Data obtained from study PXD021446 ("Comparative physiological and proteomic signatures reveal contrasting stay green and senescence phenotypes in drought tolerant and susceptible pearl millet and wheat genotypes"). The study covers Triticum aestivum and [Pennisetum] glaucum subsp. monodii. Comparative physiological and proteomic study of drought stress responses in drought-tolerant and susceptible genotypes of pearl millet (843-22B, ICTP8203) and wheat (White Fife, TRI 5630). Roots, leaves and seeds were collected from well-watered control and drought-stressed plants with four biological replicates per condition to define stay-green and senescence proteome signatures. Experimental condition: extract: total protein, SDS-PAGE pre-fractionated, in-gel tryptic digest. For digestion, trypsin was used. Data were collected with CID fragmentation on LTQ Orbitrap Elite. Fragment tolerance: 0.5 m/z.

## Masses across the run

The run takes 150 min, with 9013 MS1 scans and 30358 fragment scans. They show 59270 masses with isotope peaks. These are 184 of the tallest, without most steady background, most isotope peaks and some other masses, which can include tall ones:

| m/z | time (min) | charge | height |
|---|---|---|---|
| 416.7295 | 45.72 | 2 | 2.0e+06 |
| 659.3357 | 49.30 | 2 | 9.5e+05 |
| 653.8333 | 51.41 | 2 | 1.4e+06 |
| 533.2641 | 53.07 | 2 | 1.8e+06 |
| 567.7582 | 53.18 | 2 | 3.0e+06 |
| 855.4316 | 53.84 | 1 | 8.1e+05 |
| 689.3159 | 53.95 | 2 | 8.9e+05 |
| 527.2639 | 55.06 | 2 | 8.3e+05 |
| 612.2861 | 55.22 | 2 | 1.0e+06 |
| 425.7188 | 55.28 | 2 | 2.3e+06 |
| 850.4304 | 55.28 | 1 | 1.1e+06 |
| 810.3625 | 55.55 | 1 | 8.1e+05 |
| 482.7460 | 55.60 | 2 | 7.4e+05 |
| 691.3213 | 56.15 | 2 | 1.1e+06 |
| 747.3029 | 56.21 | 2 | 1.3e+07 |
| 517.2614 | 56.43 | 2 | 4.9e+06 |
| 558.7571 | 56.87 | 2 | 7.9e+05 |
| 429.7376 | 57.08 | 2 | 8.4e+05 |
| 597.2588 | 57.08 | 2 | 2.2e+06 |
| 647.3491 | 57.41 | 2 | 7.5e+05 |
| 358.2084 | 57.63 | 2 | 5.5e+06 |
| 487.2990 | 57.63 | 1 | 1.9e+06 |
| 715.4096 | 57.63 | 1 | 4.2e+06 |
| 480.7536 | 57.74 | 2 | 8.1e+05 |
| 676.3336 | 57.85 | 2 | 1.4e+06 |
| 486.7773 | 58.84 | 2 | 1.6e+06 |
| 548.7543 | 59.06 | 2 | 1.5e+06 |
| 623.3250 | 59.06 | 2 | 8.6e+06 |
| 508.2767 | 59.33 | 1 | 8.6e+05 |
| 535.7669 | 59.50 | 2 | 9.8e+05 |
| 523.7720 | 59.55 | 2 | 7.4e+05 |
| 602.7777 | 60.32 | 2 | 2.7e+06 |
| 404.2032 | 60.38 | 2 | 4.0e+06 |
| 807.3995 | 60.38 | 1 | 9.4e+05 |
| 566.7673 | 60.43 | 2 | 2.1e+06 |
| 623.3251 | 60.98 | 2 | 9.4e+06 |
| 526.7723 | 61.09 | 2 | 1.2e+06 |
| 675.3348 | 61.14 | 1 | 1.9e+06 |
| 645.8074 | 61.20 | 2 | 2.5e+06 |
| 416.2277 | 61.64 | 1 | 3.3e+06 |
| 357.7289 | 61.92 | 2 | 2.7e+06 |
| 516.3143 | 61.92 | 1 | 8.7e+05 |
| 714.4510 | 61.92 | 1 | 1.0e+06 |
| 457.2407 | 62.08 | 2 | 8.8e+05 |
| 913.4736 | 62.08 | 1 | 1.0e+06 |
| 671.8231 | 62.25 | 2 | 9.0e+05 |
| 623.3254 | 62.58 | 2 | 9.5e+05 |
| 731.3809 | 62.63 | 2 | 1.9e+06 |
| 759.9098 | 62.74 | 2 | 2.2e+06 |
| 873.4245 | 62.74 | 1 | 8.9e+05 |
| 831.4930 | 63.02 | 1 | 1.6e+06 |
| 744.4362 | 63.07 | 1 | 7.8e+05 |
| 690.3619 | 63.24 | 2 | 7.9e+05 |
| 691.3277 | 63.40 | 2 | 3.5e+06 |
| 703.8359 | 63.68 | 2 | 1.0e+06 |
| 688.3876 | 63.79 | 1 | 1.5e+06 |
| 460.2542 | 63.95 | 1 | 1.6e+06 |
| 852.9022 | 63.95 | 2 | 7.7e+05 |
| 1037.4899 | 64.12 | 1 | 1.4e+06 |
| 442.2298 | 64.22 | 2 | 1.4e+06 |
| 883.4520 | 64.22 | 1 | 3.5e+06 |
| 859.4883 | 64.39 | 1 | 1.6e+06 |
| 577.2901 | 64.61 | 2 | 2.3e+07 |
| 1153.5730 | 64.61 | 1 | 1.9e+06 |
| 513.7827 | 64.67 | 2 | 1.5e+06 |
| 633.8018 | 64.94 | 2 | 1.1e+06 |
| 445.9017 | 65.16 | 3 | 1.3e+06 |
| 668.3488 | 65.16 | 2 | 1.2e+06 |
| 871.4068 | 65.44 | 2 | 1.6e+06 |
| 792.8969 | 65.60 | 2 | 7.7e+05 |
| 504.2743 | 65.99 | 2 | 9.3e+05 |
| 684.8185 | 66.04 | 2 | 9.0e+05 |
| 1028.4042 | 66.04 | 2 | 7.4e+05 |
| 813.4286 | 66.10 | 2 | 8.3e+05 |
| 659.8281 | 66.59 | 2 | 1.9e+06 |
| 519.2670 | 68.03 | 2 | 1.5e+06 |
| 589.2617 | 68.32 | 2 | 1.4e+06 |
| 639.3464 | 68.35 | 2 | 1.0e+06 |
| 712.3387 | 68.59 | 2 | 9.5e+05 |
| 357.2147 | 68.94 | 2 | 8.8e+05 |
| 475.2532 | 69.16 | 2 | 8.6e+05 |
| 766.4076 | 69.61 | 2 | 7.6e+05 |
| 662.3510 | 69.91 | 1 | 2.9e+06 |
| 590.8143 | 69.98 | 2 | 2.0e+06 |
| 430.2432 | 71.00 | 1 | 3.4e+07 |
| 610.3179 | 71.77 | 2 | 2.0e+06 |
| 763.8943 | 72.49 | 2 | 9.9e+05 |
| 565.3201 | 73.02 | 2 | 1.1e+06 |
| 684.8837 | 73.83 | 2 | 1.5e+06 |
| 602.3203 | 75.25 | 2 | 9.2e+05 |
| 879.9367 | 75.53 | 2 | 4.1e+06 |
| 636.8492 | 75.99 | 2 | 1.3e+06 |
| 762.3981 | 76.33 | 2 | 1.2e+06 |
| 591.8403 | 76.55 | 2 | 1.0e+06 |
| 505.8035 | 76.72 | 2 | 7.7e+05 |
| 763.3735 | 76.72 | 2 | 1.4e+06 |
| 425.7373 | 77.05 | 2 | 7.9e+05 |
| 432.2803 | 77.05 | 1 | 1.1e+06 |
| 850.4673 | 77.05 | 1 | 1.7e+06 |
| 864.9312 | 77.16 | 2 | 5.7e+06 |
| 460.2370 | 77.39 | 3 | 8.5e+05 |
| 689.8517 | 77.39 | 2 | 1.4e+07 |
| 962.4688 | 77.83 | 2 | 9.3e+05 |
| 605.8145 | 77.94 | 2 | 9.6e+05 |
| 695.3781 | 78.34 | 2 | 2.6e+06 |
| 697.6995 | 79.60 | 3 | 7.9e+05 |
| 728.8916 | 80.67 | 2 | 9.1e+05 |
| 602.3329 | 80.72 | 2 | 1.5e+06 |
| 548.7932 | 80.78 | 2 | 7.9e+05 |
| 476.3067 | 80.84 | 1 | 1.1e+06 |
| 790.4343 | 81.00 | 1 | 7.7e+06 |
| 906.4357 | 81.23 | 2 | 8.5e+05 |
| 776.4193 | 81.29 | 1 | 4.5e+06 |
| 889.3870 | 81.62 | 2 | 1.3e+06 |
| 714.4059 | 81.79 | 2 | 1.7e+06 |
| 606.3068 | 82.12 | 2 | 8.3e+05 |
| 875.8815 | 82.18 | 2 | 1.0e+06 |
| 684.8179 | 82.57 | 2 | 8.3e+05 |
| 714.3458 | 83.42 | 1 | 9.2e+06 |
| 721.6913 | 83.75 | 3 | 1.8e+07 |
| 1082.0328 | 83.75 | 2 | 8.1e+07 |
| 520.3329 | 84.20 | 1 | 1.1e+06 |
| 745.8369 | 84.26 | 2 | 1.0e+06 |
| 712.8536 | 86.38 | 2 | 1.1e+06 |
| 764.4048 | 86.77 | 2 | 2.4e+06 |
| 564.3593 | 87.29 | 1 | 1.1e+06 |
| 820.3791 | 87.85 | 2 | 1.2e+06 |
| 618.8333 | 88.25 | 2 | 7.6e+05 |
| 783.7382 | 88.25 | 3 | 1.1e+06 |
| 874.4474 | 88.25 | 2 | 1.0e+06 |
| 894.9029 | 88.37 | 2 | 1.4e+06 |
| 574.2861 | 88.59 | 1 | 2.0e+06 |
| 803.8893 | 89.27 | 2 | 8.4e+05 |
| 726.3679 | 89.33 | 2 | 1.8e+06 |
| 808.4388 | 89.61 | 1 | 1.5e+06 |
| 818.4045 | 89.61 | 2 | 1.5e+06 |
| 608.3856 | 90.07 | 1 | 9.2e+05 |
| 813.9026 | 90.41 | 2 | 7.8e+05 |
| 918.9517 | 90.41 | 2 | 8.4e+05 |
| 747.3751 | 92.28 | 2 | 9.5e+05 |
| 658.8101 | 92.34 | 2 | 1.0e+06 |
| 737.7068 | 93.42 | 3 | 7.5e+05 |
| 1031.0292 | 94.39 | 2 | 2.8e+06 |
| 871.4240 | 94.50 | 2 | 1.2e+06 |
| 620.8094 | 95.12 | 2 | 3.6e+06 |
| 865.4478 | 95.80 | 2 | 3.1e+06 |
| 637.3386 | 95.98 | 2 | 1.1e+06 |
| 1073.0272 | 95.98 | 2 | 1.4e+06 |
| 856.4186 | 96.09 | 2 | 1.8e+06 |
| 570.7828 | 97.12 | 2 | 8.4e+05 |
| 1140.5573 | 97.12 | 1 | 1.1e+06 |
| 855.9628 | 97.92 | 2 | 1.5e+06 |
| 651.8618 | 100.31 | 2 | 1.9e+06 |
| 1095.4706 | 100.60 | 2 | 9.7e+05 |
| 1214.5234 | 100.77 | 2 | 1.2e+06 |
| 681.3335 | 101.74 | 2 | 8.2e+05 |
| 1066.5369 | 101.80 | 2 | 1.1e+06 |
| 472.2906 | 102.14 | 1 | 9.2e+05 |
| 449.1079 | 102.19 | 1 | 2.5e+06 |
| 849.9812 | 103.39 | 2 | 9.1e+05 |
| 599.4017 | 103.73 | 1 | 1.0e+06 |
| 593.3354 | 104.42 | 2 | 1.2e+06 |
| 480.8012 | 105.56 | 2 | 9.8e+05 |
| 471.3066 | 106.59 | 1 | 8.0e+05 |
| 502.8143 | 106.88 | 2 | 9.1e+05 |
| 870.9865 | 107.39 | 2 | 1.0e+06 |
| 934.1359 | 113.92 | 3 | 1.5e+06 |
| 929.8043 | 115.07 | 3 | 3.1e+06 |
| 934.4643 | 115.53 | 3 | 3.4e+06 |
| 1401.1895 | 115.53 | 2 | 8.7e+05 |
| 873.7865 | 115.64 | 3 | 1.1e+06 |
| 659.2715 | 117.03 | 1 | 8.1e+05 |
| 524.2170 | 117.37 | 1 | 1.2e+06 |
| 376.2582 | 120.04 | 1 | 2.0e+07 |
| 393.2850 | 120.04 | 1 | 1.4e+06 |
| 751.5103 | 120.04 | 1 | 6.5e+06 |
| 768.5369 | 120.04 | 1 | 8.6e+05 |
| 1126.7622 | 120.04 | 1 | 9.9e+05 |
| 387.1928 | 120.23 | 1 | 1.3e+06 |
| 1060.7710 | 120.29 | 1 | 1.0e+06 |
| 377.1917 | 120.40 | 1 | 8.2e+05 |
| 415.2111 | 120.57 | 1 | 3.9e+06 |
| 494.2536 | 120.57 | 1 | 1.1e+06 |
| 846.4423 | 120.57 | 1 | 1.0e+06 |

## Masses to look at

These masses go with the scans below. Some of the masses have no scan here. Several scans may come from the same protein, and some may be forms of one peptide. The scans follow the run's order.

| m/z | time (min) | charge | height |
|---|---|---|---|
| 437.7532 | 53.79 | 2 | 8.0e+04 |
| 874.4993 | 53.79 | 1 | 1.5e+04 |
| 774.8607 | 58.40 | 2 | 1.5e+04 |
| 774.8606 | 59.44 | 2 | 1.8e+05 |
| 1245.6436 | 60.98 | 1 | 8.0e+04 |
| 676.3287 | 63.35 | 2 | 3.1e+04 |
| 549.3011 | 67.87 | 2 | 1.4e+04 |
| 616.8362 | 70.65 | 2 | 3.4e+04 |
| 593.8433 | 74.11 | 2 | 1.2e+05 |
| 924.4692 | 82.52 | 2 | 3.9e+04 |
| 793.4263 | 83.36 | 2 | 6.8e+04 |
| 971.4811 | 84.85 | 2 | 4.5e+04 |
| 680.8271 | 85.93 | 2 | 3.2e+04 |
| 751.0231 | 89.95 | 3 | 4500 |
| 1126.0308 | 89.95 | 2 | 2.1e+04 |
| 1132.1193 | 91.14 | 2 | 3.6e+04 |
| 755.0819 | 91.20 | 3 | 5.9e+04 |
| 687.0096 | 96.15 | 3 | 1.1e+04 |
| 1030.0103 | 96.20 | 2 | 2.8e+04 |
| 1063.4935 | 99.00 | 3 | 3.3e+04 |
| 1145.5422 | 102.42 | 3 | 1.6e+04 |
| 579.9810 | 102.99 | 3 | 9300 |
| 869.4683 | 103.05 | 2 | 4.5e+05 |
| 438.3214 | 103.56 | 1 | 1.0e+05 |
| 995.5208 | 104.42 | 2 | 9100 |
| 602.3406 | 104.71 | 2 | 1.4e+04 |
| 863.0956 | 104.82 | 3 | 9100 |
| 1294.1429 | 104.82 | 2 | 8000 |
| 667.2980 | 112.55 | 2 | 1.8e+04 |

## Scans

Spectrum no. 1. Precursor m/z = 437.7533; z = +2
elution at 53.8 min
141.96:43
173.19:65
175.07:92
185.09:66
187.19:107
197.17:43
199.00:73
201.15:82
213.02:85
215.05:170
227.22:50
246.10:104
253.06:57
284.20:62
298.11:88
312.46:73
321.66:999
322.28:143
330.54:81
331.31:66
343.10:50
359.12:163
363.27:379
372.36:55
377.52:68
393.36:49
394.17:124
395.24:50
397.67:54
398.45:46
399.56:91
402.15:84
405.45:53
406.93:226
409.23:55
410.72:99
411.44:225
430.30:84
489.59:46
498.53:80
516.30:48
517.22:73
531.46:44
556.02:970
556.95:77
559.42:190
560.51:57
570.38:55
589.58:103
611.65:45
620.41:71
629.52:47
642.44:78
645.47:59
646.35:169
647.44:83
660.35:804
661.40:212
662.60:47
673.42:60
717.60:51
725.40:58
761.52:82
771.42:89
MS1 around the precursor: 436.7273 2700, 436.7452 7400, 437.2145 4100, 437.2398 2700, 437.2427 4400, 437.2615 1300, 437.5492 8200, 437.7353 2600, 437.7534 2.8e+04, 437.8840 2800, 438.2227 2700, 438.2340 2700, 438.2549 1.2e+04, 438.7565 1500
What it could be: {"LTTEALAR": "99%"}
Protein: protein-serine/threonine phosphatase (CFC21_031376, A0A9R1EXR9, Triticum aestivum)
Assignments: y1+ = 175.07; a2+ = 187.19; b2-H2O+ = 197.17; b2+ = 215.05; y2+ = 246.10; b3-H2O+ = 298.11; y6-H2O++ = 321.66; y3+ = 359.12; y4+ = 430.30; b5+ = 516.30; y5+ = 559.42; y5+ isotope = 560.51; y6+ = 660.35; y6+ isotope = 661.40; y7+ = 761.52

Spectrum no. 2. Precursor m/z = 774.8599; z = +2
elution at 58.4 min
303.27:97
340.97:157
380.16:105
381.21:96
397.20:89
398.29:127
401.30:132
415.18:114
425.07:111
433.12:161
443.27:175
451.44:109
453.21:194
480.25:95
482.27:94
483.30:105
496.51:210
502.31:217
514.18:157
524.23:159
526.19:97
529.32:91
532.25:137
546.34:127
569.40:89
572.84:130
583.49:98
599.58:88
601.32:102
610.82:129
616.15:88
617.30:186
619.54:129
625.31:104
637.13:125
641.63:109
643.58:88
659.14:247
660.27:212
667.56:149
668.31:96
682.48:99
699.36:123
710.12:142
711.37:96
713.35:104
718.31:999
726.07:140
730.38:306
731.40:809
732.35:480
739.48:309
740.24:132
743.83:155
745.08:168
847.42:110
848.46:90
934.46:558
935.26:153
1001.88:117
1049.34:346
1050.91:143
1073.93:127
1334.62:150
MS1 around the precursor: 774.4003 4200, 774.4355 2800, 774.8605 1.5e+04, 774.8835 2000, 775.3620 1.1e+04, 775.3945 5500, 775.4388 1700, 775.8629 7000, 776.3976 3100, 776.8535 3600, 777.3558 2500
What it could be: {"ITDGLDSETDQAQR": "99%"}
Protein: K Homology domain-containing protein (CFC21_076106, A0A9R1KY46, Triticum aestivum)
Assignments: y2+ = 303.27; b5-H2O+ = 482.27; y4+ = 502.31; y5+ = 617.30; y6+ = 718.31; y7+ = 847.42; y8+ = 934.46; y9+ = 1049.34; y12+ = 1334.62

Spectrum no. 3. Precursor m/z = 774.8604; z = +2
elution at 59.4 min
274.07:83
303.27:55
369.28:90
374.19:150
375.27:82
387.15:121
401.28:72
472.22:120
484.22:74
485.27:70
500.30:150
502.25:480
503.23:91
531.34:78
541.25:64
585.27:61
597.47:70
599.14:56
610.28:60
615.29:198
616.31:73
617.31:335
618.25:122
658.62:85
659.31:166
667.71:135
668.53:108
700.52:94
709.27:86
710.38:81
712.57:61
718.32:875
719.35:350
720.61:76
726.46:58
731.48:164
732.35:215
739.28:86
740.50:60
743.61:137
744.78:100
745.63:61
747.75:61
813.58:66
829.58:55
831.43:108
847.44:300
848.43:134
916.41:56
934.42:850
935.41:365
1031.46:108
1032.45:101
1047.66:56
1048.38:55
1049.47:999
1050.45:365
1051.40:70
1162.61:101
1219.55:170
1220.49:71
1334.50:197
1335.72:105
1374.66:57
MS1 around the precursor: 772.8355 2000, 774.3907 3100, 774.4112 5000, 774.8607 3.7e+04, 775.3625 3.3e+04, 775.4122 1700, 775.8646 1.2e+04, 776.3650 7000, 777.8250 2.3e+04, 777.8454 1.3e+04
The same precursor as scan 2. The peaks in common include that scan's y2+, y4+, y5+, y6+, y7+, y8+, y9+ and y12+.
What it could be: {"ITDGLDSETDQAQR": "99%"}
Protein: K Homology domain-containing protein (CFC21_076106, A0A9R1KY46, Triticum aestivum)
Assignments: y2+ = 303.27; b4-H2O+ = 369.28; y3+ = 374.19; b4+ = 387.15; a5+ = 472.22; y4-H2O+ = 484.22; b5+ = 500.30; y4+ = 502.25; y4+ isotope = 503.23; y11++ = 610.28; b6+ = 615.29; b6+ isotope = 616.31; y5+ = 617.31; y5+ isotope = 618.25; y12++ = 667.71; y13-H2O++ = 709.27; y6+ = 718.32; y6+ isotope = 719.35; b8+ = 831.43; y7+ = 847.44; y7+ isotope = 848.43; y8-H2O+ = 916.41; y8+ = 934.42; y8+ isotope = 935.41; y9-H2O+ = 1031.46; y9+ = 1049.47; y9+ isotope = 1050.45; y10+ = 1162.61; y11+ = 1219.55; y11+ isotope = 1220.49; y12+ = 1334.50; b13+ = 1374.66

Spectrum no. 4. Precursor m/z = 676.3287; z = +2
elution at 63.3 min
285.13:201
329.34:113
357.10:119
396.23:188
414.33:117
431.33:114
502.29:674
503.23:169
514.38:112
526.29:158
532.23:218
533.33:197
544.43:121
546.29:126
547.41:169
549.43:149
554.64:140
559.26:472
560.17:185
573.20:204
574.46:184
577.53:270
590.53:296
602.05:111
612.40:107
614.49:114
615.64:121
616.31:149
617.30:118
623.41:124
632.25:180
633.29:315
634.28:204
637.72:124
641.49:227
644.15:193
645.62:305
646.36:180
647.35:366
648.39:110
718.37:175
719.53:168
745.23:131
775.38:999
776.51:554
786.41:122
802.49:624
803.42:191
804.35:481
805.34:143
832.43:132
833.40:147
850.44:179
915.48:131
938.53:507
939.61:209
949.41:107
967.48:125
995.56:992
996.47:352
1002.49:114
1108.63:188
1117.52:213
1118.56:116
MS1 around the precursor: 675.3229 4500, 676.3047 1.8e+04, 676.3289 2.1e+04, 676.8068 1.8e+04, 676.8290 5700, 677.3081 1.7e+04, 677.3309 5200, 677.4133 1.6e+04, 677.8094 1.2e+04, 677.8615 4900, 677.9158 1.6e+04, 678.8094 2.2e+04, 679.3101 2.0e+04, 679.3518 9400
What it could be: {"TAALGYGADEEVR": "99%"}
Protein: Benzyl alcohol O-benzoyltransferase (CFC21_099152, A0A9R1LYF2, Triticum aestivum)
Assignments: a4+ = 329.34; b4+ = 357.10; b5-H2O+ = 396.23; b5+ = 414.33; y4+ = 532.23; b6-H2O+ = 559.26; b6-H2O+ isotope = 560.17; b6+ = 577.53; y11++ = 590.53; b7-H2O+ = 616.31; y5+ = 647.35; y5+ isotope = 648.39; y6+ = 718.37; y7+ = 775.38; y7+ isotope = 776.51; b9-H2O+ = 802.49; b9-H2O+ isotope = 803.42; y8+ = 938.53; y8+ isotope = 939.61; b10+ = 949.41; y9+ = 995.56; y9+ isotope = 996.47; y10+ = 1108.63

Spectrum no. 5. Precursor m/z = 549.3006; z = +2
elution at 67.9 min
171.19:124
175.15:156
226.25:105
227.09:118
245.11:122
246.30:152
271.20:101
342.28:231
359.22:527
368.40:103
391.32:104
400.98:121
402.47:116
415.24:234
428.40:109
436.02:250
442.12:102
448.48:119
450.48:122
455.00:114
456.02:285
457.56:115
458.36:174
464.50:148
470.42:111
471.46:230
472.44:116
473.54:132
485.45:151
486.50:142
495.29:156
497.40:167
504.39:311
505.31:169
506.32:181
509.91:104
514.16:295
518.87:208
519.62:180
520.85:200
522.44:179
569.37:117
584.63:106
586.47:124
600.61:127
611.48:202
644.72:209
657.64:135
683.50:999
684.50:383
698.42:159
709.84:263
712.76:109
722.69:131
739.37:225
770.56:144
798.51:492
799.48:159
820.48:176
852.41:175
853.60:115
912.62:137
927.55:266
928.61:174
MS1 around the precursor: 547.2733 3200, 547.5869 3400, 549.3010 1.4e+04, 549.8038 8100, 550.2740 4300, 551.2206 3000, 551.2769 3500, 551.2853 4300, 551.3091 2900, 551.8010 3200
What it could be: {"GLEDPQVLAR": "99%"}
Protein: Calcineurin B-like protein (CBL2, V9LSG1, Triticum aestivum)
Assignments: b2+ = 171.19; y1+ = 175.15; y2+ = 246.30; y3-NH3+ or y6++ = 342.28; y3+ = 359.22; b4+ = 415.24; y4+ = 458.36; y8++ = 464.50; y9++ = 520.85; y5-NH3+ = 569.37; y5+ = 586.47; y6+ = 683.50; y6+ isotope = 684.50; b7+ = 739.37; y7+ = 798.51; y7+ isotope = 799.48; b8+ = 852.41; b8+ isotope = 853.60; y8+ = 927.55; y8+ isotope = 928.61

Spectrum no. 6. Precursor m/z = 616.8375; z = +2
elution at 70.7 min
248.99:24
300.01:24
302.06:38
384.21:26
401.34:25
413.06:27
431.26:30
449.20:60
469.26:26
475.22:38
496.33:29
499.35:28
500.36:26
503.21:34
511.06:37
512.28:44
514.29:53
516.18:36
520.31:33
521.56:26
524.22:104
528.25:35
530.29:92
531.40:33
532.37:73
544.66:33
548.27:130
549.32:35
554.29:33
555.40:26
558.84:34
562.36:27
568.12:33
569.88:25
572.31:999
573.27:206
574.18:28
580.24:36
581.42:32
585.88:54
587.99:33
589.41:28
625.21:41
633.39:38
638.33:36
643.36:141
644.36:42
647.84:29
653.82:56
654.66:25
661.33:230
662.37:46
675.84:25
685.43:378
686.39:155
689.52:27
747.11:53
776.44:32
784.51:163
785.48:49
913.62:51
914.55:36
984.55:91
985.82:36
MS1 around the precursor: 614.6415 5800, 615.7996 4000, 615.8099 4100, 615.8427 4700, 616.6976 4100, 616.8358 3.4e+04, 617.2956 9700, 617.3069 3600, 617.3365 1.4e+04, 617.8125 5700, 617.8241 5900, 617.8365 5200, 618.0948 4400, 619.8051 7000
What it could be: {"FTAEVIPVNSR": "99%"}
Protein: BHLH domain-containing protein (TRAES_3BF011300020CFD_c1, A0A077RR46, Triticum aestivum)
Assignments: b3-H2O+ = 302.06; b4-H2O+ = 431.26; b4+ = 449.20; y4+ = 475.22; a5+ = 520.31; b5-H2O+ = 530.29; b5-H2O+ isotope = 531.40; b5+ = 548.27; b5+ isotope = 549.32; y5-H2O+ = 554.29; y5+ = 572.31; y5+ isotope = 573.27; a6+ = 633.39; b6-H2O+ = 643.36; b6-H2O+ isotope = 644.36; b6+ = 661.33; b6+ isotope = 662.37; y6+ = 685.43; y6+ isotope = 686.39; y7+ = 784.51; y7+ isotope = 785.48; y9+ = 984.55

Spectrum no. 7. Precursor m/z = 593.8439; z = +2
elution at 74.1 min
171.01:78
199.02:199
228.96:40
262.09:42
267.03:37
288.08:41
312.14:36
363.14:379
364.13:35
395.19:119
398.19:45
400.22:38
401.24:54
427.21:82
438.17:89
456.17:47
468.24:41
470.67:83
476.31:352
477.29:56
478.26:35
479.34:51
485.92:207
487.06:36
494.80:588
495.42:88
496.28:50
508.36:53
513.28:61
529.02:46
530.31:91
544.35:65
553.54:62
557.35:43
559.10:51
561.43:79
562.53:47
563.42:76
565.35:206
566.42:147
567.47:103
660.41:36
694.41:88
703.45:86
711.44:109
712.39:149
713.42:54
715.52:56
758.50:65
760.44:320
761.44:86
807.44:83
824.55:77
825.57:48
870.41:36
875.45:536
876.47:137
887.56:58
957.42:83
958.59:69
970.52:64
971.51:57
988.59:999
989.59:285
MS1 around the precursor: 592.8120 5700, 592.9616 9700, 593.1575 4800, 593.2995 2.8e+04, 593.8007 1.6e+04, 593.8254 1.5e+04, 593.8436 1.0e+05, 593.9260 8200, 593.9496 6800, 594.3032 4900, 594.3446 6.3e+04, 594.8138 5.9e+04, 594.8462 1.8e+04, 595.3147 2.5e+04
What it could be: {"VVIDGNLITSR": "99%"}
Protein: BHLH domain-containing protein (TRAES_3BF011300020CFD_c1, A0A077RR46, Triticum aestivum)
Assignments: b2+ = 199.02; y2+ = 262.09; b3+ = 312.14; y3+ = 363.14; y3+ isotope = 364.13; b4+ = 427.21; y8++ = 438.17; y4+ = 476.31; y4+ isotope = 477.29; y9-H2O++ = 485.92; y9++ = 494.80; y10++ = 544.35; b7-NH3+ = 694.41; y6+ = 703.45; b7+ = 711.44; y7+ = 760.44; y7+ isotope = 761.44; b8-NH3+ = 807.44; b8+ = 824.55; b8+ isotope = 825.57; y8+ = 875.45; y8+ isotope = 876.47; y9-H2O+ = 970.52; y9+ = 988.59; y9+ isotope = 989.59

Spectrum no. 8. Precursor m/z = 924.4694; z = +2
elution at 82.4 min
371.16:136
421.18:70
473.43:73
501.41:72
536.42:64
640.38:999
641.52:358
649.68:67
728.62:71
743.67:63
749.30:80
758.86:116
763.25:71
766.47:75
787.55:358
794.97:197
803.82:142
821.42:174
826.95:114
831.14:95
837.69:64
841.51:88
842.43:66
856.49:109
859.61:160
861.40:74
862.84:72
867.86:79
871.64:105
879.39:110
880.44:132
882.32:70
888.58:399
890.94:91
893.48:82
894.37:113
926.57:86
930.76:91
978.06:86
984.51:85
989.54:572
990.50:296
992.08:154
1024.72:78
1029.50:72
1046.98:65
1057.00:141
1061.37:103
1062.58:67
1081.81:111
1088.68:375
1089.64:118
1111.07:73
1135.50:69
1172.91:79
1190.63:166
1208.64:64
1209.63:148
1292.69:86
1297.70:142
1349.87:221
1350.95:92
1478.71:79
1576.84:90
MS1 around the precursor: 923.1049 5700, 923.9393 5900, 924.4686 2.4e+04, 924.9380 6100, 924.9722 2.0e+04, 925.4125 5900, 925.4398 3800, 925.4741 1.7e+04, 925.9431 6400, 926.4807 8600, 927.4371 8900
What it could be: {"IEQQGGFVTTFPGDVPR": "99%"}
Protein: protein-serine/threonine phosphatase (CFC21_031376, A0A9R1EXR9, Triticum aestivum)
Assignments: b3+ or y3+ = 371.16; y6+ = 640.38; y6+ isotope = 641.52; b7-NH3+ = 743.67; y7+ = 787.55; y15++ = 803.82; b8-H2O+ = 841.51; b8+ = 859.61; y8+ = 888.58; y9+ = 989.54; y9+ isotope = 990.50; b10+ = 1061.37; y10+ = 1088.68; y10+ isotope = 1089.64; b11-H2O+ = 1190.63; b11+ = 1208.64; y12+ = 1292.69; y13+ = 1349.87; y13+ isotope = 1350.95; b15+ = 1576.84

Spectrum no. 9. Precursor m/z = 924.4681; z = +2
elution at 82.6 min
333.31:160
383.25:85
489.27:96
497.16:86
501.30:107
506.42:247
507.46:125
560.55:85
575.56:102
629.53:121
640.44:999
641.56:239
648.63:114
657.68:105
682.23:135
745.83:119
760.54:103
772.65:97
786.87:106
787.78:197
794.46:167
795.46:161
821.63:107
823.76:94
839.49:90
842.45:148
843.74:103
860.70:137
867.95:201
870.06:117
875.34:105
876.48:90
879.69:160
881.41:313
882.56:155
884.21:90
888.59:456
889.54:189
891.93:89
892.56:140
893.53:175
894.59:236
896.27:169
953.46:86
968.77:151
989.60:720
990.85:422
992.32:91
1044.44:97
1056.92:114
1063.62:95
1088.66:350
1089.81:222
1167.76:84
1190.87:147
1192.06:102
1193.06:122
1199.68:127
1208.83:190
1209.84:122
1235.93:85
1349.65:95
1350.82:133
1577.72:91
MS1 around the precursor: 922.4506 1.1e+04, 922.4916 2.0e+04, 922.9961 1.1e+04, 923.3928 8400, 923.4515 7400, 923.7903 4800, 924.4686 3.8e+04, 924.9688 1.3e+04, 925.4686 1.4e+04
Same precursor as scan 8 and at about the same time. Recurring here: that scan's b11+, y6+, y8+, y9+, y10+ and y13+.
What it could be: {"IEQQGGFVTTFPGDVPR": "99%"}
Protein: protein-serine/threonine phosphatase (CFC21_031376, A0A9R1EXR9, Triticum aestivum)
Assignments: y6+ = 640.44; y6+ isotope = 641.56; b7+ = 760.54; b8-NH3+ = 842.45; y8+ = 888.59; y8+ isotope = 889.54; y9+ = 989.60; y10+ = 1088.66; y10+ isotope = 1089.81; b11+ = 1208.83; b11+ isotope = 1209.84; y13+ = 1349.65

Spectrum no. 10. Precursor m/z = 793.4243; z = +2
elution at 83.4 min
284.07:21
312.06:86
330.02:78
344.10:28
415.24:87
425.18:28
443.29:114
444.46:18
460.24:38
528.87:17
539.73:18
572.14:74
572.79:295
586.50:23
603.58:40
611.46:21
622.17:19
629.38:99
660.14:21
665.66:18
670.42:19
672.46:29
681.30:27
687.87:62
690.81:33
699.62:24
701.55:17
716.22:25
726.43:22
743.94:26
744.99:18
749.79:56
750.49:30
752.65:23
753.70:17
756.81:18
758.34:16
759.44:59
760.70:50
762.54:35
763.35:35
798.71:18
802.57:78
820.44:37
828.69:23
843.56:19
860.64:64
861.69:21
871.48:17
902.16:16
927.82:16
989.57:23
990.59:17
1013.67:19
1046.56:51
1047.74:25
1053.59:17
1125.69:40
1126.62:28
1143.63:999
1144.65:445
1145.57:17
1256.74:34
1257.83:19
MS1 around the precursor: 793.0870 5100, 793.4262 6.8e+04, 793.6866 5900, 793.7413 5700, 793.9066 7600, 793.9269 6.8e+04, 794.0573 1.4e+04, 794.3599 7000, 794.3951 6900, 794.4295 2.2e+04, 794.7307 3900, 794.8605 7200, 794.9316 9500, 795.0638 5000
What it could be: {"VTEIPGETSVLDAVR": "99%"}
Protein: CBS domain-containing protein (LOC123188025, A0A3B6AV40, Triticum aestivum)
Assignments: b3-H2O+ = 312.06; a4+ = 415.24; b4-H2O+ = 425.18; b4+ = 443.29; b4+ isotope = 444.46; y4+ = 460.24; y11++ = 572.79; y6+ = 672.46; b7+ = 726.43; y14++ = 743.94; y7+ = 759.44; y8+ = 860.64; y8+ isotope = 861.69; y9+ = 989.57; y9+ isotope = 990.59; y10+ = 1046.56; y10+ isotope = 1047.74; y11-H2O+ = 1125.69; y11+ = 1143.63; y11+ isotope = 1144.65; y12+ = 1256.74; y12+ isotope = 1257.83

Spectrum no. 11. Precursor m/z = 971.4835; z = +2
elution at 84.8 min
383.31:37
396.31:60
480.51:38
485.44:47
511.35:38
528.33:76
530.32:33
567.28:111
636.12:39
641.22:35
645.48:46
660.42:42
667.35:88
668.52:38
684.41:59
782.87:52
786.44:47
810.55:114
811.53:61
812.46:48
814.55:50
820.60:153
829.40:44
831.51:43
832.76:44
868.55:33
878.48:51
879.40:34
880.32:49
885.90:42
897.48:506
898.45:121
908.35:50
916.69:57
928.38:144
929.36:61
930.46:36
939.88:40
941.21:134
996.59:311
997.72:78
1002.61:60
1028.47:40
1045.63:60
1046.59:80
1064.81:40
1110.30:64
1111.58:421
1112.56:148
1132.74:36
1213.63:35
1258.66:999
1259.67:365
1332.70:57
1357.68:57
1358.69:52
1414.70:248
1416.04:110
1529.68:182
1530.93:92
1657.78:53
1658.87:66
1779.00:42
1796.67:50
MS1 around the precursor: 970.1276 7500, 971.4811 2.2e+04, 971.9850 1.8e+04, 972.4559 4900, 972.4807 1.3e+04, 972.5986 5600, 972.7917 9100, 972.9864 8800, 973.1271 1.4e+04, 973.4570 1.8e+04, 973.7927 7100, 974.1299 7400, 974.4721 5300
What it could be: {"(carb)-KIQDGVFDVSNESYGIK": "50%", "K(carb)IQDGVFDVSNESYGIK": "35%"}
Protein: Uncharacterized protein (CFC21_088178, A0A9R1LJ23, Triticum aestivum)
Assignments (top candidate): b3-NH3+ = 396.31; b4-NH3+ = 511.35; b4+ = 528.33; y5+ or b5-H2O+ = 567.28; b6-NH3+ = 667.35; b6-NH3+ isotope = 668.52; b6+ = 684.41; y7+ = 810.55; y7+ isotope = 811.53; b7-NH3+ = 814.55; y15-H2O++ = 820.60; y15++ = 829.40; b7+ = 831.51; y16++ = 885.90; y8+ = 897.48; y8+ isotope = 898.45; b8-H2O+ = 928.38; b8-H2O+ isotope = 929.36; y9+ = 996.59; y9+ isotope = 997.72; b9-NH3+ = 1028.47; b9+ = 1045.63; y10+ = 1111.58; y10+ isotope = 1112.56; b10+ = 1132.74; y11+ = 1258.66; y11+ isotope = 1259.67; y13+ = 1414.70; y14+ = 1529.68; y15+ = 1657.78; y15+ isotope = 1658.87; b16-NH3+ = 1779.00

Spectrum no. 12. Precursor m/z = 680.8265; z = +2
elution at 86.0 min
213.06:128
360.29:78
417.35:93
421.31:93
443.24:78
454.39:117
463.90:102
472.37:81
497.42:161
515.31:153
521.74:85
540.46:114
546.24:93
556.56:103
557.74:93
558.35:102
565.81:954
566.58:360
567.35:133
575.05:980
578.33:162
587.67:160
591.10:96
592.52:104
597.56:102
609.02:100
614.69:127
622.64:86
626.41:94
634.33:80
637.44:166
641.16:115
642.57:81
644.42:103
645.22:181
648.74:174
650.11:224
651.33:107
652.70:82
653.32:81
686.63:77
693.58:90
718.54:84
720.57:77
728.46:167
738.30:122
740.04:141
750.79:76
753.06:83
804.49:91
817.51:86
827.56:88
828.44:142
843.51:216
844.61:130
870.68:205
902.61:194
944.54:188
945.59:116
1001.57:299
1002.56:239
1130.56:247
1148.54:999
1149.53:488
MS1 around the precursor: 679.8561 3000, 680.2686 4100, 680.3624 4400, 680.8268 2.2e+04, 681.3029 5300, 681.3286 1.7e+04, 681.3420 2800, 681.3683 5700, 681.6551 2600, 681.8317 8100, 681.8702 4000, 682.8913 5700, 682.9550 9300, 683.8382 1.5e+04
What it could be: {"IVFGTDSTDMFK": "99%"}
Protein: DM2 domain-containing protein (LOC123054764, A0A3B6DLF7, Triticum aestivum)
Assignments: b3+ = 360.29; b4+ = 417.35; y4+ = 540.46; y10-H2O++ = 565.81; y10++ = 575.05; b7+ = 720.57; y6+ = 728.46; y7+ = 843.51; y7+ isotope = 844.61; y8+ = 944.54; y8+ isotope = 945.59; y9+ = 1001.57; y9+ isotope = 1002.56; y10-H2O+ = 1130.56; y10+ = 1148.54; y10+ isotope = 1149.53

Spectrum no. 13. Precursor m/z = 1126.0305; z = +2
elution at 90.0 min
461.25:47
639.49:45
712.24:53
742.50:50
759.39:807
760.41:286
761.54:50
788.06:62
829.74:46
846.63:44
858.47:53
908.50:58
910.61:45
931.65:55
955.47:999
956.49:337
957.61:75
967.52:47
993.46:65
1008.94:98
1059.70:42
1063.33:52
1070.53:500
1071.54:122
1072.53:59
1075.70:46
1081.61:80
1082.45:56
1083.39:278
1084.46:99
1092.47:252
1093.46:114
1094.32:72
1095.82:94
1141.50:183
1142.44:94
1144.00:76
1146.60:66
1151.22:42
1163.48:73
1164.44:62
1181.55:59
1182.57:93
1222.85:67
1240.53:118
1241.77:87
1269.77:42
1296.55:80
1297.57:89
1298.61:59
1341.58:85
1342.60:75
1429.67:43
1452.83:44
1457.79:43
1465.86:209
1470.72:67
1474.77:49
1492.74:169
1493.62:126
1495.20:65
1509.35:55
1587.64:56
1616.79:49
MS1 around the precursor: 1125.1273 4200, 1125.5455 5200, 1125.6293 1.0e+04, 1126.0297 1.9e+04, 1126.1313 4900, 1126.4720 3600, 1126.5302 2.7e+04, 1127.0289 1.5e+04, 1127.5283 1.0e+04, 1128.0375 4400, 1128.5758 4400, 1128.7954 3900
What it could be: {"DQDIYFQTVADPVPETEQR": "90%"}
Protein: Ras-related protein Rab7 (CFC21_041727, A0A3B6FNG6, Triticum aestivum)
Assignments: y6+ = 759.39; y6+ isotope = 760.41; y7+ = 858.47; y8+ = 955.47; y8+ isotope = 956.49; b8-H2O+ = 993.46; y9+ = 1070.53; y9+ isotope = 1071.54; b9-H2O+ = 1092.47; y10+ = 1141.50; y10+ isotope = 1142.44; b10-H2O+ = 1163.48; b10+ = 1181.55; y11+ = 1240.53; b11+ = 1296.55; y12+ = 1341.58; y12+ isotope = 1342.60; b13-H2O+ = 1474.77; b13+ = 1492.74; b13+ isotope = 1493.62; y14+ = 1616.79

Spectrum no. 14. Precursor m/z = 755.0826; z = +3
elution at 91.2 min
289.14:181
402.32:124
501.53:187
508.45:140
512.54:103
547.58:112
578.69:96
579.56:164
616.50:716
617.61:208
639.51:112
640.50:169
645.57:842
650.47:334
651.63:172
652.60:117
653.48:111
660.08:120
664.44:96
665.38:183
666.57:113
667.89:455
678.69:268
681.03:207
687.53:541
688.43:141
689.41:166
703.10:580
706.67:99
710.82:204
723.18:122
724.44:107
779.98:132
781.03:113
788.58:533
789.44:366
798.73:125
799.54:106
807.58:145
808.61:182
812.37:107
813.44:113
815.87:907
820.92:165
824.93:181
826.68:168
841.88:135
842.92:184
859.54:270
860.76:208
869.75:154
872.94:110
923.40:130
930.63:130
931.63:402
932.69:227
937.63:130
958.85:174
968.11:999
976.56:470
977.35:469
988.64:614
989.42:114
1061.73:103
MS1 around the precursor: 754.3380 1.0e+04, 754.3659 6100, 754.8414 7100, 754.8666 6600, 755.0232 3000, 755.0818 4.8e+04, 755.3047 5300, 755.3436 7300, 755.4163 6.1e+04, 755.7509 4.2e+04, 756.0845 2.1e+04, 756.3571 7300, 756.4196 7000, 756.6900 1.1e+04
What it could be: {"VLVPVAAGTEPVEAAATADVLNR": "99%"}
Protein: BHLH domain-containing protein (TRAES_3BF011300020CFD_c1, A0A077RR46, Triticum aestivum)
Assignments: y3+ = 402.32; y4+ or y10++ = 501.53; b5+ = 508.45; b6+ = 579.56; y5+ = 616.50; y5+ isotope = 617.61; b7+ = 650.47; b7+ isotope = 651.63; y6+ = 687.53; y6+ isotope = 688.43; b15++ = 703.10; y7+ = 788.58; y16++ = 807.58; b9+ = 808.61; b18-H2O++ = 815.87; y8+ = 859.54; y9+ = 930.63; b20++ = 931.63; b10+ = 937.63; y20++ = 976.56

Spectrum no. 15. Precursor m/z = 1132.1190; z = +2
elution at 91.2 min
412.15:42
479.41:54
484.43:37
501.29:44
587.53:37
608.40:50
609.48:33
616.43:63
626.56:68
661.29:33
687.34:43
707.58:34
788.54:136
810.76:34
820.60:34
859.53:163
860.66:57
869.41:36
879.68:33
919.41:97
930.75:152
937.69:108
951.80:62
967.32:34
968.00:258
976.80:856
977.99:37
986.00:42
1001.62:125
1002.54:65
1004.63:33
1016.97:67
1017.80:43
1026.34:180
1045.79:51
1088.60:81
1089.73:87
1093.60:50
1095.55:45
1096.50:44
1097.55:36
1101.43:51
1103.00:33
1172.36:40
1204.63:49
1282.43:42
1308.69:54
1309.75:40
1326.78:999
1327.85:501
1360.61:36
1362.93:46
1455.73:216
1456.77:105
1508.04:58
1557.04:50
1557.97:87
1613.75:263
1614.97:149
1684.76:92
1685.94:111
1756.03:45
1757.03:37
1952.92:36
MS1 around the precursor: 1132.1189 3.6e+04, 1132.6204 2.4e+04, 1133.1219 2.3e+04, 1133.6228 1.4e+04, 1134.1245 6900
The same neutral mass as scan 14, at another charge and at about the same time. Shared peaks include scan 14's b10+, y5+, y6+, y7+, y8+, y9+ and y20++.
What it could be: {"VLVPVAAGTEPVEAAATADVLNR": "99%"}
Protein: BHLH domain-containing protein (TRAES_3BF011300020CFD_c1, A0A077RR46, Triticum aestivum)
Assignments: y4-NH3+ = 484.43; y4+ = 501.29; y5+ = 616.43; y6+ = 687.34; b8+ = 707.58; y7+ = 788.54; y8+ = 859.53; y8+ isotope = 860.66; b10-H2O+ or y19-H2O++ = 919.41; y9+ = 930.75; b10+ = 937.69; y20++ = 976.80; y10+ = 1001.62; y10+ isotope = 1002.54; y21++ = 1026.34; y13-H2O+ = 1308.69; y13+ = 1326.78; y13+ isotope = 1327.85; y14+ = 1455.73; y14+ isotope = 1456.77; y15+ = 1557.04; y16+ = 1613.75; y17+ = 1684.76; y17+ isotope = 1685.94; y18+ = 1756.03; y18+ isotope = 1757.03

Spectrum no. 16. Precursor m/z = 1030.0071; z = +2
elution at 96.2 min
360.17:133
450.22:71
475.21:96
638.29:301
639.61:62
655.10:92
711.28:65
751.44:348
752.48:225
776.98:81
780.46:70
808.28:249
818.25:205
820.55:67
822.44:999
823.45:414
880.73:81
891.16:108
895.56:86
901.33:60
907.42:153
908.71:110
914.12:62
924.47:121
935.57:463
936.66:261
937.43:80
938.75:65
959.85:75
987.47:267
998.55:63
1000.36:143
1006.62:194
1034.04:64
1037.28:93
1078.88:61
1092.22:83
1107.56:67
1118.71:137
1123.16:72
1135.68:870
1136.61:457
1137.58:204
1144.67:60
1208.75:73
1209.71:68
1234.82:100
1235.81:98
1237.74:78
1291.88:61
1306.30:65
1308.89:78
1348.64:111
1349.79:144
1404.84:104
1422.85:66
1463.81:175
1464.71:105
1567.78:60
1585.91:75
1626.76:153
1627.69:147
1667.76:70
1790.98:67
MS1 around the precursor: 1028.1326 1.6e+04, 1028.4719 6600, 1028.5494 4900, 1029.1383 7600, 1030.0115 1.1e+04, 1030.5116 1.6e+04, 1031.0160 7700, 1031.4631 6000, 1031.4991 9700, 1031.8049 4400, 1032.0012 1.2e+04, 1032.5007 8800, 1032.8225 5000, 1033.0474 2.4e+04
What it could be: {"VGLYYDNVEALALYDGQR": "99%"}
Protein: Late embryogenesis abundant protein LEA-2 subgroup domain-containing protein (LOC123191111, A0A3B6B9I3, Triticum aestivum)
Assignments: y3+ = 360.17; y4+ = 475.21; y5+ = 638.29; b6+ = 711.28; y6+ = 751.44; b7-NH3+ = 808.28; y7+ = 822.44; y7+ isotope = 823.45; y15++ = 895.56; b8-NH3+ = 907.42; b8+ = 924.47; y8+ = 935.57; y8+ isotope = 936.66; y9+ = 1006.62; b10-NH3+ = 1107.56; y10+ = 1135.68; y10+ isotope = 1136.61; y11+ = 1234.82; y11+ isotope = 1235.81; b11+ = 1237.74; y12+ = 1348.64; y13+ = 1463.81; y13+ isotope = 1464.71; b14-NH3+ = 1567.78; y14+ = 1626.76; y14+ isotope = 1627.69

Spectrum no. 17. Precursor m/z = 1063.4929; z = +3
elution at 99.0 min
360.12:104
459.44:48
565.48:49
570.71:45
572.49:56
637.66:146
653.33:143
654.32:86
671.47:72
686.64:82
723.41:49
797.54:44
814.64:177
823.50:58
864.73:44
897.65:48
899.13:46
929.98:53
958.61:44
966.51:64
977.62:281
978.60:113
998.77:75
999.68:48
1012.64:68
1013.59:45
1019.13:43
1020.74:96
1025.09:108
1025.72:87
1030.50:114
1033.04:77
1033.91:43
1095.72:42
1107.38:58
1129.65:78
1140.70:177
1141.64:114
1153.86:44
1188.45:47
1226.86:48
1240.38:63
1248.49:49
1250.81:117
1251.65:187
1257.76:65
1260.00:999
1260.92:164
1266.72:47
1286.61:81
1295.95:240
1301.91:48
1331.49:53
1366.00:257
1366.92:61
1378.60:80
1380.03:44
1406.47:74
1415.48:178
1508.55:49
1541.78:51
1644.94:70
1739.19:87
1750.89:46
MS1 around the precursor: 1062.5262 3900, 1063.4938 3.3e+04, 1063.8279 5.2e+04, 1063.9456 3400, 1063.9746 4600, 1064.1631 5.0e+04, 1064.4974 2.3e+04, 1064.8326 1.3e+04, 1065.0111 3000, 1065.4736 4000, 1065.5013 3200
What it could be: {"SGGNGNLAPFDVQTADGFDNAYYQNLVGQR": "90%"}
Protein: Peroxidase (LOC123161575, A0A3B6SJM6, Triticum aestivum)
Assignments: y3+ = 360.12; y4+ = 459.44; y5+ = 572.49; b8-H2O+ = 653.33; b8+ = 671.47; y6+ = 686.64; y7-NH3+ = 797.54; y7+ = 814.64; b10-H2O+ = 897.65; y17++ = 966.51; y8+ = 977.62; y8+ isotope = 978.60; b11-H2O+ = 1012.64; b21++ = 1025.09; b11+ or y18++ = 1030.50; b12+ = 1129.65; y9+ = 1140.70; y9+ isotope = 1141.64; y22-H2O++ = 1250.81; b13+ = 1257.76; y22++ = 1260.00; b26++ = 1366.00; b27-H2O++ = 1406.47; b27++ = 1415.48; y14+ = 1644.94

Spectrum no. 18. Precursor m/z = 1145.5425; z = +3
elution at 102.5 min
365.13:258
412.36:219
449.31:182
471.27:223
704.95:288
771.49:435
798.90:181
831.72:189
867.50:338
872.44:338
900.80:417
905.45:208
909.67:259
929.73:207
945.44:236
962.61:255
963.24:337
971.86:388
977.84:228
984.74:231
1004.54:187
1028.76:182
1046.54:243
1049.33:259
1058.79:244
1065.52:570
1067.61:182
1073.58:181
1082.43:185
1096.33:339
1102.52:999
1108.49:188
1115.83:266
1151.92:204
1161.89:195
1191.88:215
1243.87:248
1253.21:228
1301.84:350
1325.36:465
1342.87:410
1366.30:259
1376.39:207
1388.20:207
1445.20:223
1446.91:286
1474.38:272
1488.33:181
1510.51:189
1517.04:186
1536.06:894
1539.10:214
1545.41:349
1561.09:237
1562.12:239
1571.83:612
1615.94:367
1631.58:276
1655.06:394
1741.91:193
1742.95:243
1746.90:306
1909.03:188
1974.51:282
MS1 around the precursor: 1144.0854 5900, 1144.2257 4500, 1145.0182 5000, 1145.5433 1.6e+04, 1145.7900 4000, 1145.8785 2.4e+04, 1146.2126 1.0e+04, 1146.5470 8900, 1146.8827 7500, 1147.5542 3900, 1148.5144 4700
What it could be: unidentified

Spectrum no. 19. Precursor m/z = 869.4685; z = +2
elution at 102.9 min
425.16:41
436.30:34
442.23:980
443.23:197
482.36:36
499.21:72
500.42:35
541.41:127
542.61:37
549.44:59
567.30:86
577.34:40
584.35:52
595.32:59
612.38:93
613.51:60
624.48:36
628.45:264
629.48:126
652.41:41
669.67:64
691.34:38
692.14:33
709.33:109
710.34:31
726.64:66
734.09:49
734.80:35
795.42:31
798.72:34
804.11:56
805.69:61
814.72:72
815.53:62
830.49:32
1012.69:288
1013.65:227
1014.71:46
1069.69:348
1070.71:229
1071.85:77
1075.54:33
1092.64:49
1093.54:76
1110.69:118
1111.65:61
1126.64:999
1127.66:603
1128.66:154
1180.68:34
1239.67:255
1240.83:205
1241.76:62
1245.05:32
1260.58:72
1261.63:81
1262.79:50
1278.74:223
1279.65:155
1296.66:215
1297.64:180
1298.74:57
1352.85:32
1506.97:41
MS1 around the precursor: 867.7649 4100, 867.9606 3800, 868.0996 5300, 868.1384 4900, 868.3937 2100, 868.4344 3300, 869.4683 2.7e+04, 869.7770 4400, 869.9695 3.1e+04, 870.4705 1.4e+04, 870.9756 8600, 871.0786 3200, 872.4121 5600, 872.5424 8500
What it could be: {"DGVNLLGGPTWSVPLGR": "99%"}
Protein: Peroxidase (LOC123161575, A0A3B6SJM6, Triticum aestivum)
Assignments: y4+ = 442.23; y4+ isotope = 443.23; b5-NH3+ = 482.36; b5+ = 499.21; y5+ = 541.41; a6+ = 584.35; b6-NH3+ = 595.32; b6+ = 612.38; y6+ = 628.45; y6+ isotope = 629.48; b7-NH3+ = 652.41; b8-NH3+ = 709.33; b8-NH3+ isotope = 710.34; y14++ = 734.09; y9+ = 1012.69; y9+ isotope = 1013.65; y10+ = 1069.69; y10+ isotope = 1070.71; b11-H2O+ = 1092.64; b11-NH3+ = 1093.54; b11+ = 1110.69; b11+ isotope = 1111.65; y11+ = 1126.64; y11+ isotope = 1127.66; b12-NH3+ = 1180.68; y12+ = 1239.67; y12+ isotope = 1240.83; b13-H2O+ = 1278.74; b13+ = 1296.66; b13+ isotope = 1297.64; y13+ = 1352.85; b15+ = 1506.97

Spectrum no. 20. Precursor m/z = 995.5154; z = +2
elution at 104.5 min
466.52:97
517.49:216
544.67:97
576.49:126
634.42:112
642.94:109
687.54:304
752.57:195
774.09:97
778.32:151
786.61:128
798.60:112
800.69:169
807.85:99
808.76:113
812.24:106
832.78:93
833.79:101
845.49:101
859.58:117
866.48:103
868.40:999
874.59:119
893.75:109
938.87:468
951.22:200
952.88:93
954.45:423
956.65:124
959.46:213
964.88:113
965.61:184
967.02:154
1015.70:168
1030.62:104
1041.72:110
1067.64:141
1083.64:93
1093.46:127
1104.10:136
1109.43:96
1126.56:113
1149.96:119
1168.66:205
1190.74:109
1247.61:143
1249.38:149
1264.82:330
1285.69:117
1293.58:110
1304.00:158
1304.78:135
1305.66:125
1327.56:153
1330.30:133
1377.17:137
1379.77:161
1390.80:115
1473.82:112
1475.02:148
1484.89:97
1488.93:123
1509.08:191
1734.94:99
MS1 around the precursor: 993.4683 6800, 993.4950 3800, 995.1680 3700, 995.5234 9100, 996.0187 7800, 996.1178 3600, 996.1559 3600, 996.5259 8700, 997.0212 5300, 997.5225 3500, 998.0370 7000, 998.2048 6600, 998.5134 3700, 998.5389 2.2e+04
What it could be: {"AIAPEMLDSDFLGLQTLR": "55%", "anything else": "45%"}
Protein: phospholipid:diacylglycerol acyltransferase (LOC123121495, A0A3B6MRG8, Triticum aestivum), if the peptide is right
Assignments: y4+ = 517.49; y6+ = 687.54; y7+ = 800.69; y15++ = 868.40; b11+ = 1190.74; y11+ = 1264.82; b12-H2O+ = 1285.69; b14+ = 1473.82; y13+ = 1509.08; y15+ = 1734.94

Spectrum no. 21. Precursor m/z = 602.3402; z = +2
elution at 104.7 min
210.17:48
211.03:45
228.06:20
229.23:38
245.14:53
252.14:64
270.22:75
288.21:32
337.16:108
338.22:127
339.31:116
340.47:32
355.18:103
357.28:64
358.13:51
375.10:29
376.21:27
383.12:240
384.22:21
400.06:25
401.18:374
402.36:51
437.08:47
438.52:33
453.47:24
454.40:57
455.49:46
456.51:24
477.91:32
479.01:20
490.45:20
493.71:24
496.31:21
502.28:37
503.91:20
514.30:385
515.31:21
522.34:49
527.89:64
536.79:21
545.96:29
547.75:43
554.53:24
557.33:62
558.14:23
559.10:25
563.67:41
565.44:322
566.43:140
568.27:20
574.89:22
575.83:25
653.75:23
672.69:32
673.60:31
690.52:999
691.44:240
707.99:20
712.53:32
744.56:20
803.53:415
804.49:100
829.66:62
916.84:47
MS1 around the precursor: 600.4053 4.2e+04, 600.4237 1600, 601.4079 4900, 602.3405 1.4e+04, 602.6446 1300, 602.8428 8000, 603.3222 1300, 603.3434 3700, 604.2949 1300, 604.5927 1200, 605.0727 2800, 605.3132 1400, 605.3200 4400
What it could be: {"(ac)-ASSLLPAFTVR": "99%"}
Protein: Benzyl alcohol O-benzoyltransferase (CFC21_099152, A0A9R1LYF2, Triticum aestivum)
Assignments: b3-H2O+ = 270.22; y3-H2O+ = 357.28; b4-H2O+ = 383.12; b4+ = 401.18; b5-H2O+ = 496.31; b5+ = 514.30; b5+ isotope = 515.31; y4+ = 522.34; y6+ = 690.52; y6+ isotope = 691.44; y7+ = 803.53; y7+ isotope = 804.49

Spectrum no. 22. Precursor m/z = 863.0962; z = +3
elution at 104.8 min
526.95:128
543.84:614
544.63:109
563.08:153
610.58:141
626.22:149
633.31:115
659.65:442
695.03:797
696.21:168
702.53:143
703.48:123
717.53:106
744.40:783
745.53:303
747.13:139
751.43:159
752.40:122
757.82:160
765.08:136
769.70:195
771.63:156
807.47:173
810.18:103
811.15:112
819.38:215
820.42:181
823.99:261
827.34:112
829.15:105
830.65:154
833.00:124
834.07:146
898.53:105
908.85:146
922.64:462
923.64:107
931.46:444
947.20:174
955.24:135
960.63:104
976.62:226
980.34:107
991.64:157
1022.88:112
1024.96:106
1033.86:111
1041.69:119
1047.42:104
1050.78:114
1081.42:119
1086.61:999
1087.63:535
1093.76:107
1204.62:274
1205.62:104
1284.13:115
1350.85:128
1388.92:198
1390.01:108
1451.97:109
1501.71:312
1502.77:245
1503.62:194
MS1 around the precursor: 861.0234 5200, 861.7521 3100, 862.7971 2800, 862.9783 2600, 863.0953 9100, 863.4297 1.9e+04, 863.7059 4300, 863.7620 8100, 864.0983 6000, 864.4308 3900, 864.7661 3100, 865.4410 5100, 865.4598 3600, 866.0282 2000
What it could be: {"VADLEGEDFDLIALPGGMPGSTNLR": "90%"}
Protein: BHLH domain-containing protein (TRAES_3BF011300020CFD_c1, A0A077RR46, Triticum aestivum)
Assignments: y11++ = 543.84; b12++ = 659.65; b13++ = 695.03; y7+ = 744.40; y7+ isotope = 745.53; b14++ = 751.43; b18++ = 922.64; b9+ = 976.62; y11+ = 1086.61; y11+ isotope = 1087.63; b22++ = 1093.76; b11+ = 1204.62; b11+ isotope = 1205.62; b13+ = 1388.92; b13+ isotope = 1390.01; b14+ = 1501.71; b14+ isotope = 1502.77

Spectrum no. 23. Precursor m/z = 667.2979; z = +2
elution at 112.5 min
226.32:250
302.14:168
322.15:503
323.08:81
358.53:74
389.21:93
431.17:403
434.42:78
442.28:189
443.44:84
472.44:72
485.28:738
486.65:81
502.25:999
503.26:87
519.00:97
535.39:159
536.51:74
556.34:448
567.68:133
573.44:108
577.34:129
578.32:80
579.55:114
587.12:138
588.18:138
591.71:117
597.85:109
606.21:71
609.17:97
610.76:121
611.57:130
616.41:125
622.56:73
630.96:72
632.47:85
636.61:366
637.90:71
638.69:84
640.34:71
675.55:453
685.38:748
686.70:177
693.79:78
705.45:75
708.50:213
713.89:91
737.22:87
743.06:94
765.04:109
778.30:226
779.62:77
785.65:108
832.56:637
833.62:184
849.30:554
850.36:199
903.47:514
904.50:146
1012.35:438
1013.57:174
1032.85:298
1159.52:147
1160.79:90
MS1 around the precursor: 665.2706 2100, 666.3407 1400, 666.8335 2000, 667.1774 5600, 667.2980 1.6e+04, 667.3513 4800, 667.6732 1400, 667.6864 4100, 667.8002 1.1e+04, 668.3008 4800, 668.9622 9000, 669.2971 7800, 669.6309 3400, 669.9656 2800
What it could be: {"(ac)-AGMEAFEAYFR": "99%"}
Protein: Calcium-binding EF hand family protein (CFC21_063239, A0A9R1KIY0, Triticum aestivum)
Assignments: b3+ = 302.14; y2+ = 322.15; b4+ = 431.17; y3+ = 485.28; b5+ = 502.25; b5+ isotope = 503.26; y4+ = 556.34; y10++ = 610.76; y5+ = 685.38; b7+ = 778.30; y6+ = 832.56; y6+ isotope = 833.62; b8+ = 849.30; b8+ isotope = 850.36; y7+ = 903.47; y7+ isotope = 904.50; b9+ = 1012.35; b10+ = 1159.52

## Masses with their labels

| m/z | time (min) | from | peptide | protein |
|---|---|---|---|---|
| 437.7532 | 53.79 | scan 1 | LTTEALAR | protein-serine/threonine phosphatase (A0A9R1EXR9) |
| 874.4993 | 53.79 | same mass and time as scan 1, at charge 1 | LTTEALAR | protein-serine/threonine phosphatase (A0A9R1EXR9) |
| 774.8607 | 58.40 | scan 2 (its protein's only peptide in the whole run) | ITDGLDSETDQAQR | K Homology domain-containing protein (A0A9R1KY46) (rests on one peptide) |
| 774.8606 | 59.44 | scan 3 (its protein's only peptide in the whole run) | ITDGLDSETDQAQR | K Homology domain-containing protein (A0A9R1KY46) (rests on one peptide) |
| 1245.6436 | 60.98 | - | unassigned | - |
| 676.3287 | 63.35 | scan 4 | TAALGYGADEEVR | Benzyl alcohol O-benzoyltransferase (A0A9R1LYF2) |
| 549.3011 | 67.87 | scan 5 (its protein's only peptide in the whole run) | GLEDPQVLAR | CBL2 (rests on one peptide) |
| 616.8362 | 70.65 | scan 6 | FTAEVIPVNSR | BHLH domain-containing protein (A0A077RR46) |
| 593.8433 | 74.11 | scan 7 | VVIDGNLITSR | BHLH domain-containing protein (A0A077RR46) |
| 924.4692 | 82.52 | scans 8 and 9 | IEQQGGFVTTFPGDVPR | protein-serine/threonine phosphatase (A0A9R1EXR9) |
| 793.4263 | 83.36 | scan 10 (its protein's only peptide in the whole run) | VTEIPGETSVLDAVR | CBS domain-containing protein (A0A3B6AV40) (rests on one peptide) |
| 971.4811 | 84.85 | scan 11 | (carb)-KIQDGVFDVSNESYGIK (site uncertain) | Uncharacterized protein (A0A9R1LJ23) |
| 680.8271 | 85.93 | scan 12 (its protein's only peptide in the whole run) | IVFGTDSTDMFK | DM2 domain-containing protein (A0A3B6DLF7) (rests on one peptide) |
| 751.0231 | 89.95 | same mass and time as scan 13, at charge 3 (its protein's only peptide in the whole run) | DQDIYFQTVADPVPETEQR | Ras-related protein Rab7 (A0A3B6FNG6) (rests on one peptide) |
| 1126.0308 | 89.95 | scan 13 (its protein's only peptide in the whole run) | DQDIYFQTVADPVPETEQR | Ras-related protein Rab7 (A0A3B6FNG6) (rests on one peptide) |
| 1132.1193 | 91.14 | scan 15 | VLVPVAAGTEPVEAAATADVLNR | BHLH domain-containing protein (A0A077RR46) |
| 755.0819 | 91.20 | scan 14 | VLVPVAAGTEPVEAAATADVLNR | BHLH domain-containing protein (A0A077RR46) |
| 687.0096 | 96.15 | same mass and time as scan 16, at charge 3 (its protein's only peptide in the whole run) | VGLYYDNVEALALYDGQR | Late embryogenesis abundant protein LEA-2 subgroup domain-containing protein (A0A3B6B9I3) (rests on one peptide) |
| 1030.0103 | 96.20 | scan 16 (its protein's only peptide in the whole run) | VGLYYDNVEALALYDGQR | Late embryogenesis abundant protein LEA-2 subgroup domain-containing protein (A0A3B6B9I3) (rests on one peptide) |
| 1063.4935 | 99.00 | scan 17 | SGGNGNLAPFDVQTADGFDNAYYQNLVGQR | Peroxidase (A0A3B6SJM6) |
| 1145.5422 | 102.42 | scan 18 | unassigned | - |
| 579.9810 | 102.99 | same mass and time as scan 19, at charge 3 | DGVNLLGGPTWSVPLGR | Peroxidase (A0A3B6SJM6) |
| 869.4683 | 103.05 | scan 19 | DGVNLLGGPTWSVPLGR | Peroxidase (A0A3B6SJM6) |
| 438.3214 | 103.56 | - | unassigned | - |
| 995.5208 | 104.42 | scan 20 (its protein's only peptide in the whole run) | AIAPEMLDSDFLGLQTLR (uncertain) | phospholipid:diacylglycerol acyltransferase (A0A3B6MRG8), if the peptide is right (rests on one peptide) |
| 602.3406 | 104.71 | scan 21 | (ac)-ASSLLPAFTVR | Benzyl alcohol O-benzoyltransferase (A0A9R1LYF2) |
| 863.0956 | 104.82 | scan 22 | VADLEGEDFDLIALPGGMPGSTNLR | BHLH domain-containing protein (A0A077RR46) |
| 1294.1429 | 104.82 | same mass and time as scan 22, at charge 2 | VADLEGEDFDLIALPGGMPGSTNLR | BHLH domain-containing protein (A0A077RR46) |
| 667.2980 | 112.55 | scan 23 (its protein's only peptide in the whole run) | (ac)-AGMEAFEAYFR | Calcium-binding EF hand family protein (A0A9R1KIY0) (rests on one peptide) |

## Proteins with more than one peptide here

- Scans 1, 8 and 9: 2 peptides of protein-serine/threonine phosphatase (CFC21_031376, A0A9R1EXR9, Triticum aestivum). These scans cover residues 373-389 and 460-467 of its 482 residues.
- Scans 4 and 21: 2 peptides of Benzyl alcohol O-benzoyltransferase (CFC21_099152, A0A9R1LYF2, Triticum aestivum). These scans cover residues 2-12 and 279-291 of its 449 residues.
- Scans 6, 7, 14, 15 and 22: 4 peptides of BHLH domain-containing protein (TRAES_3BF011300020CFD_c1, A0A077RR46, Triticum aestivum). These scans cover residues 34-56, 92-116, 167-177 and 383-393 of its 731 residues.
- Scans 17 and 19: 2 peptides of Peroxidase (LOC123161575, A0A3B6SJM6, Triticum aestivum). These scans cover residues 135-151 and 232-261 of its 322 residues.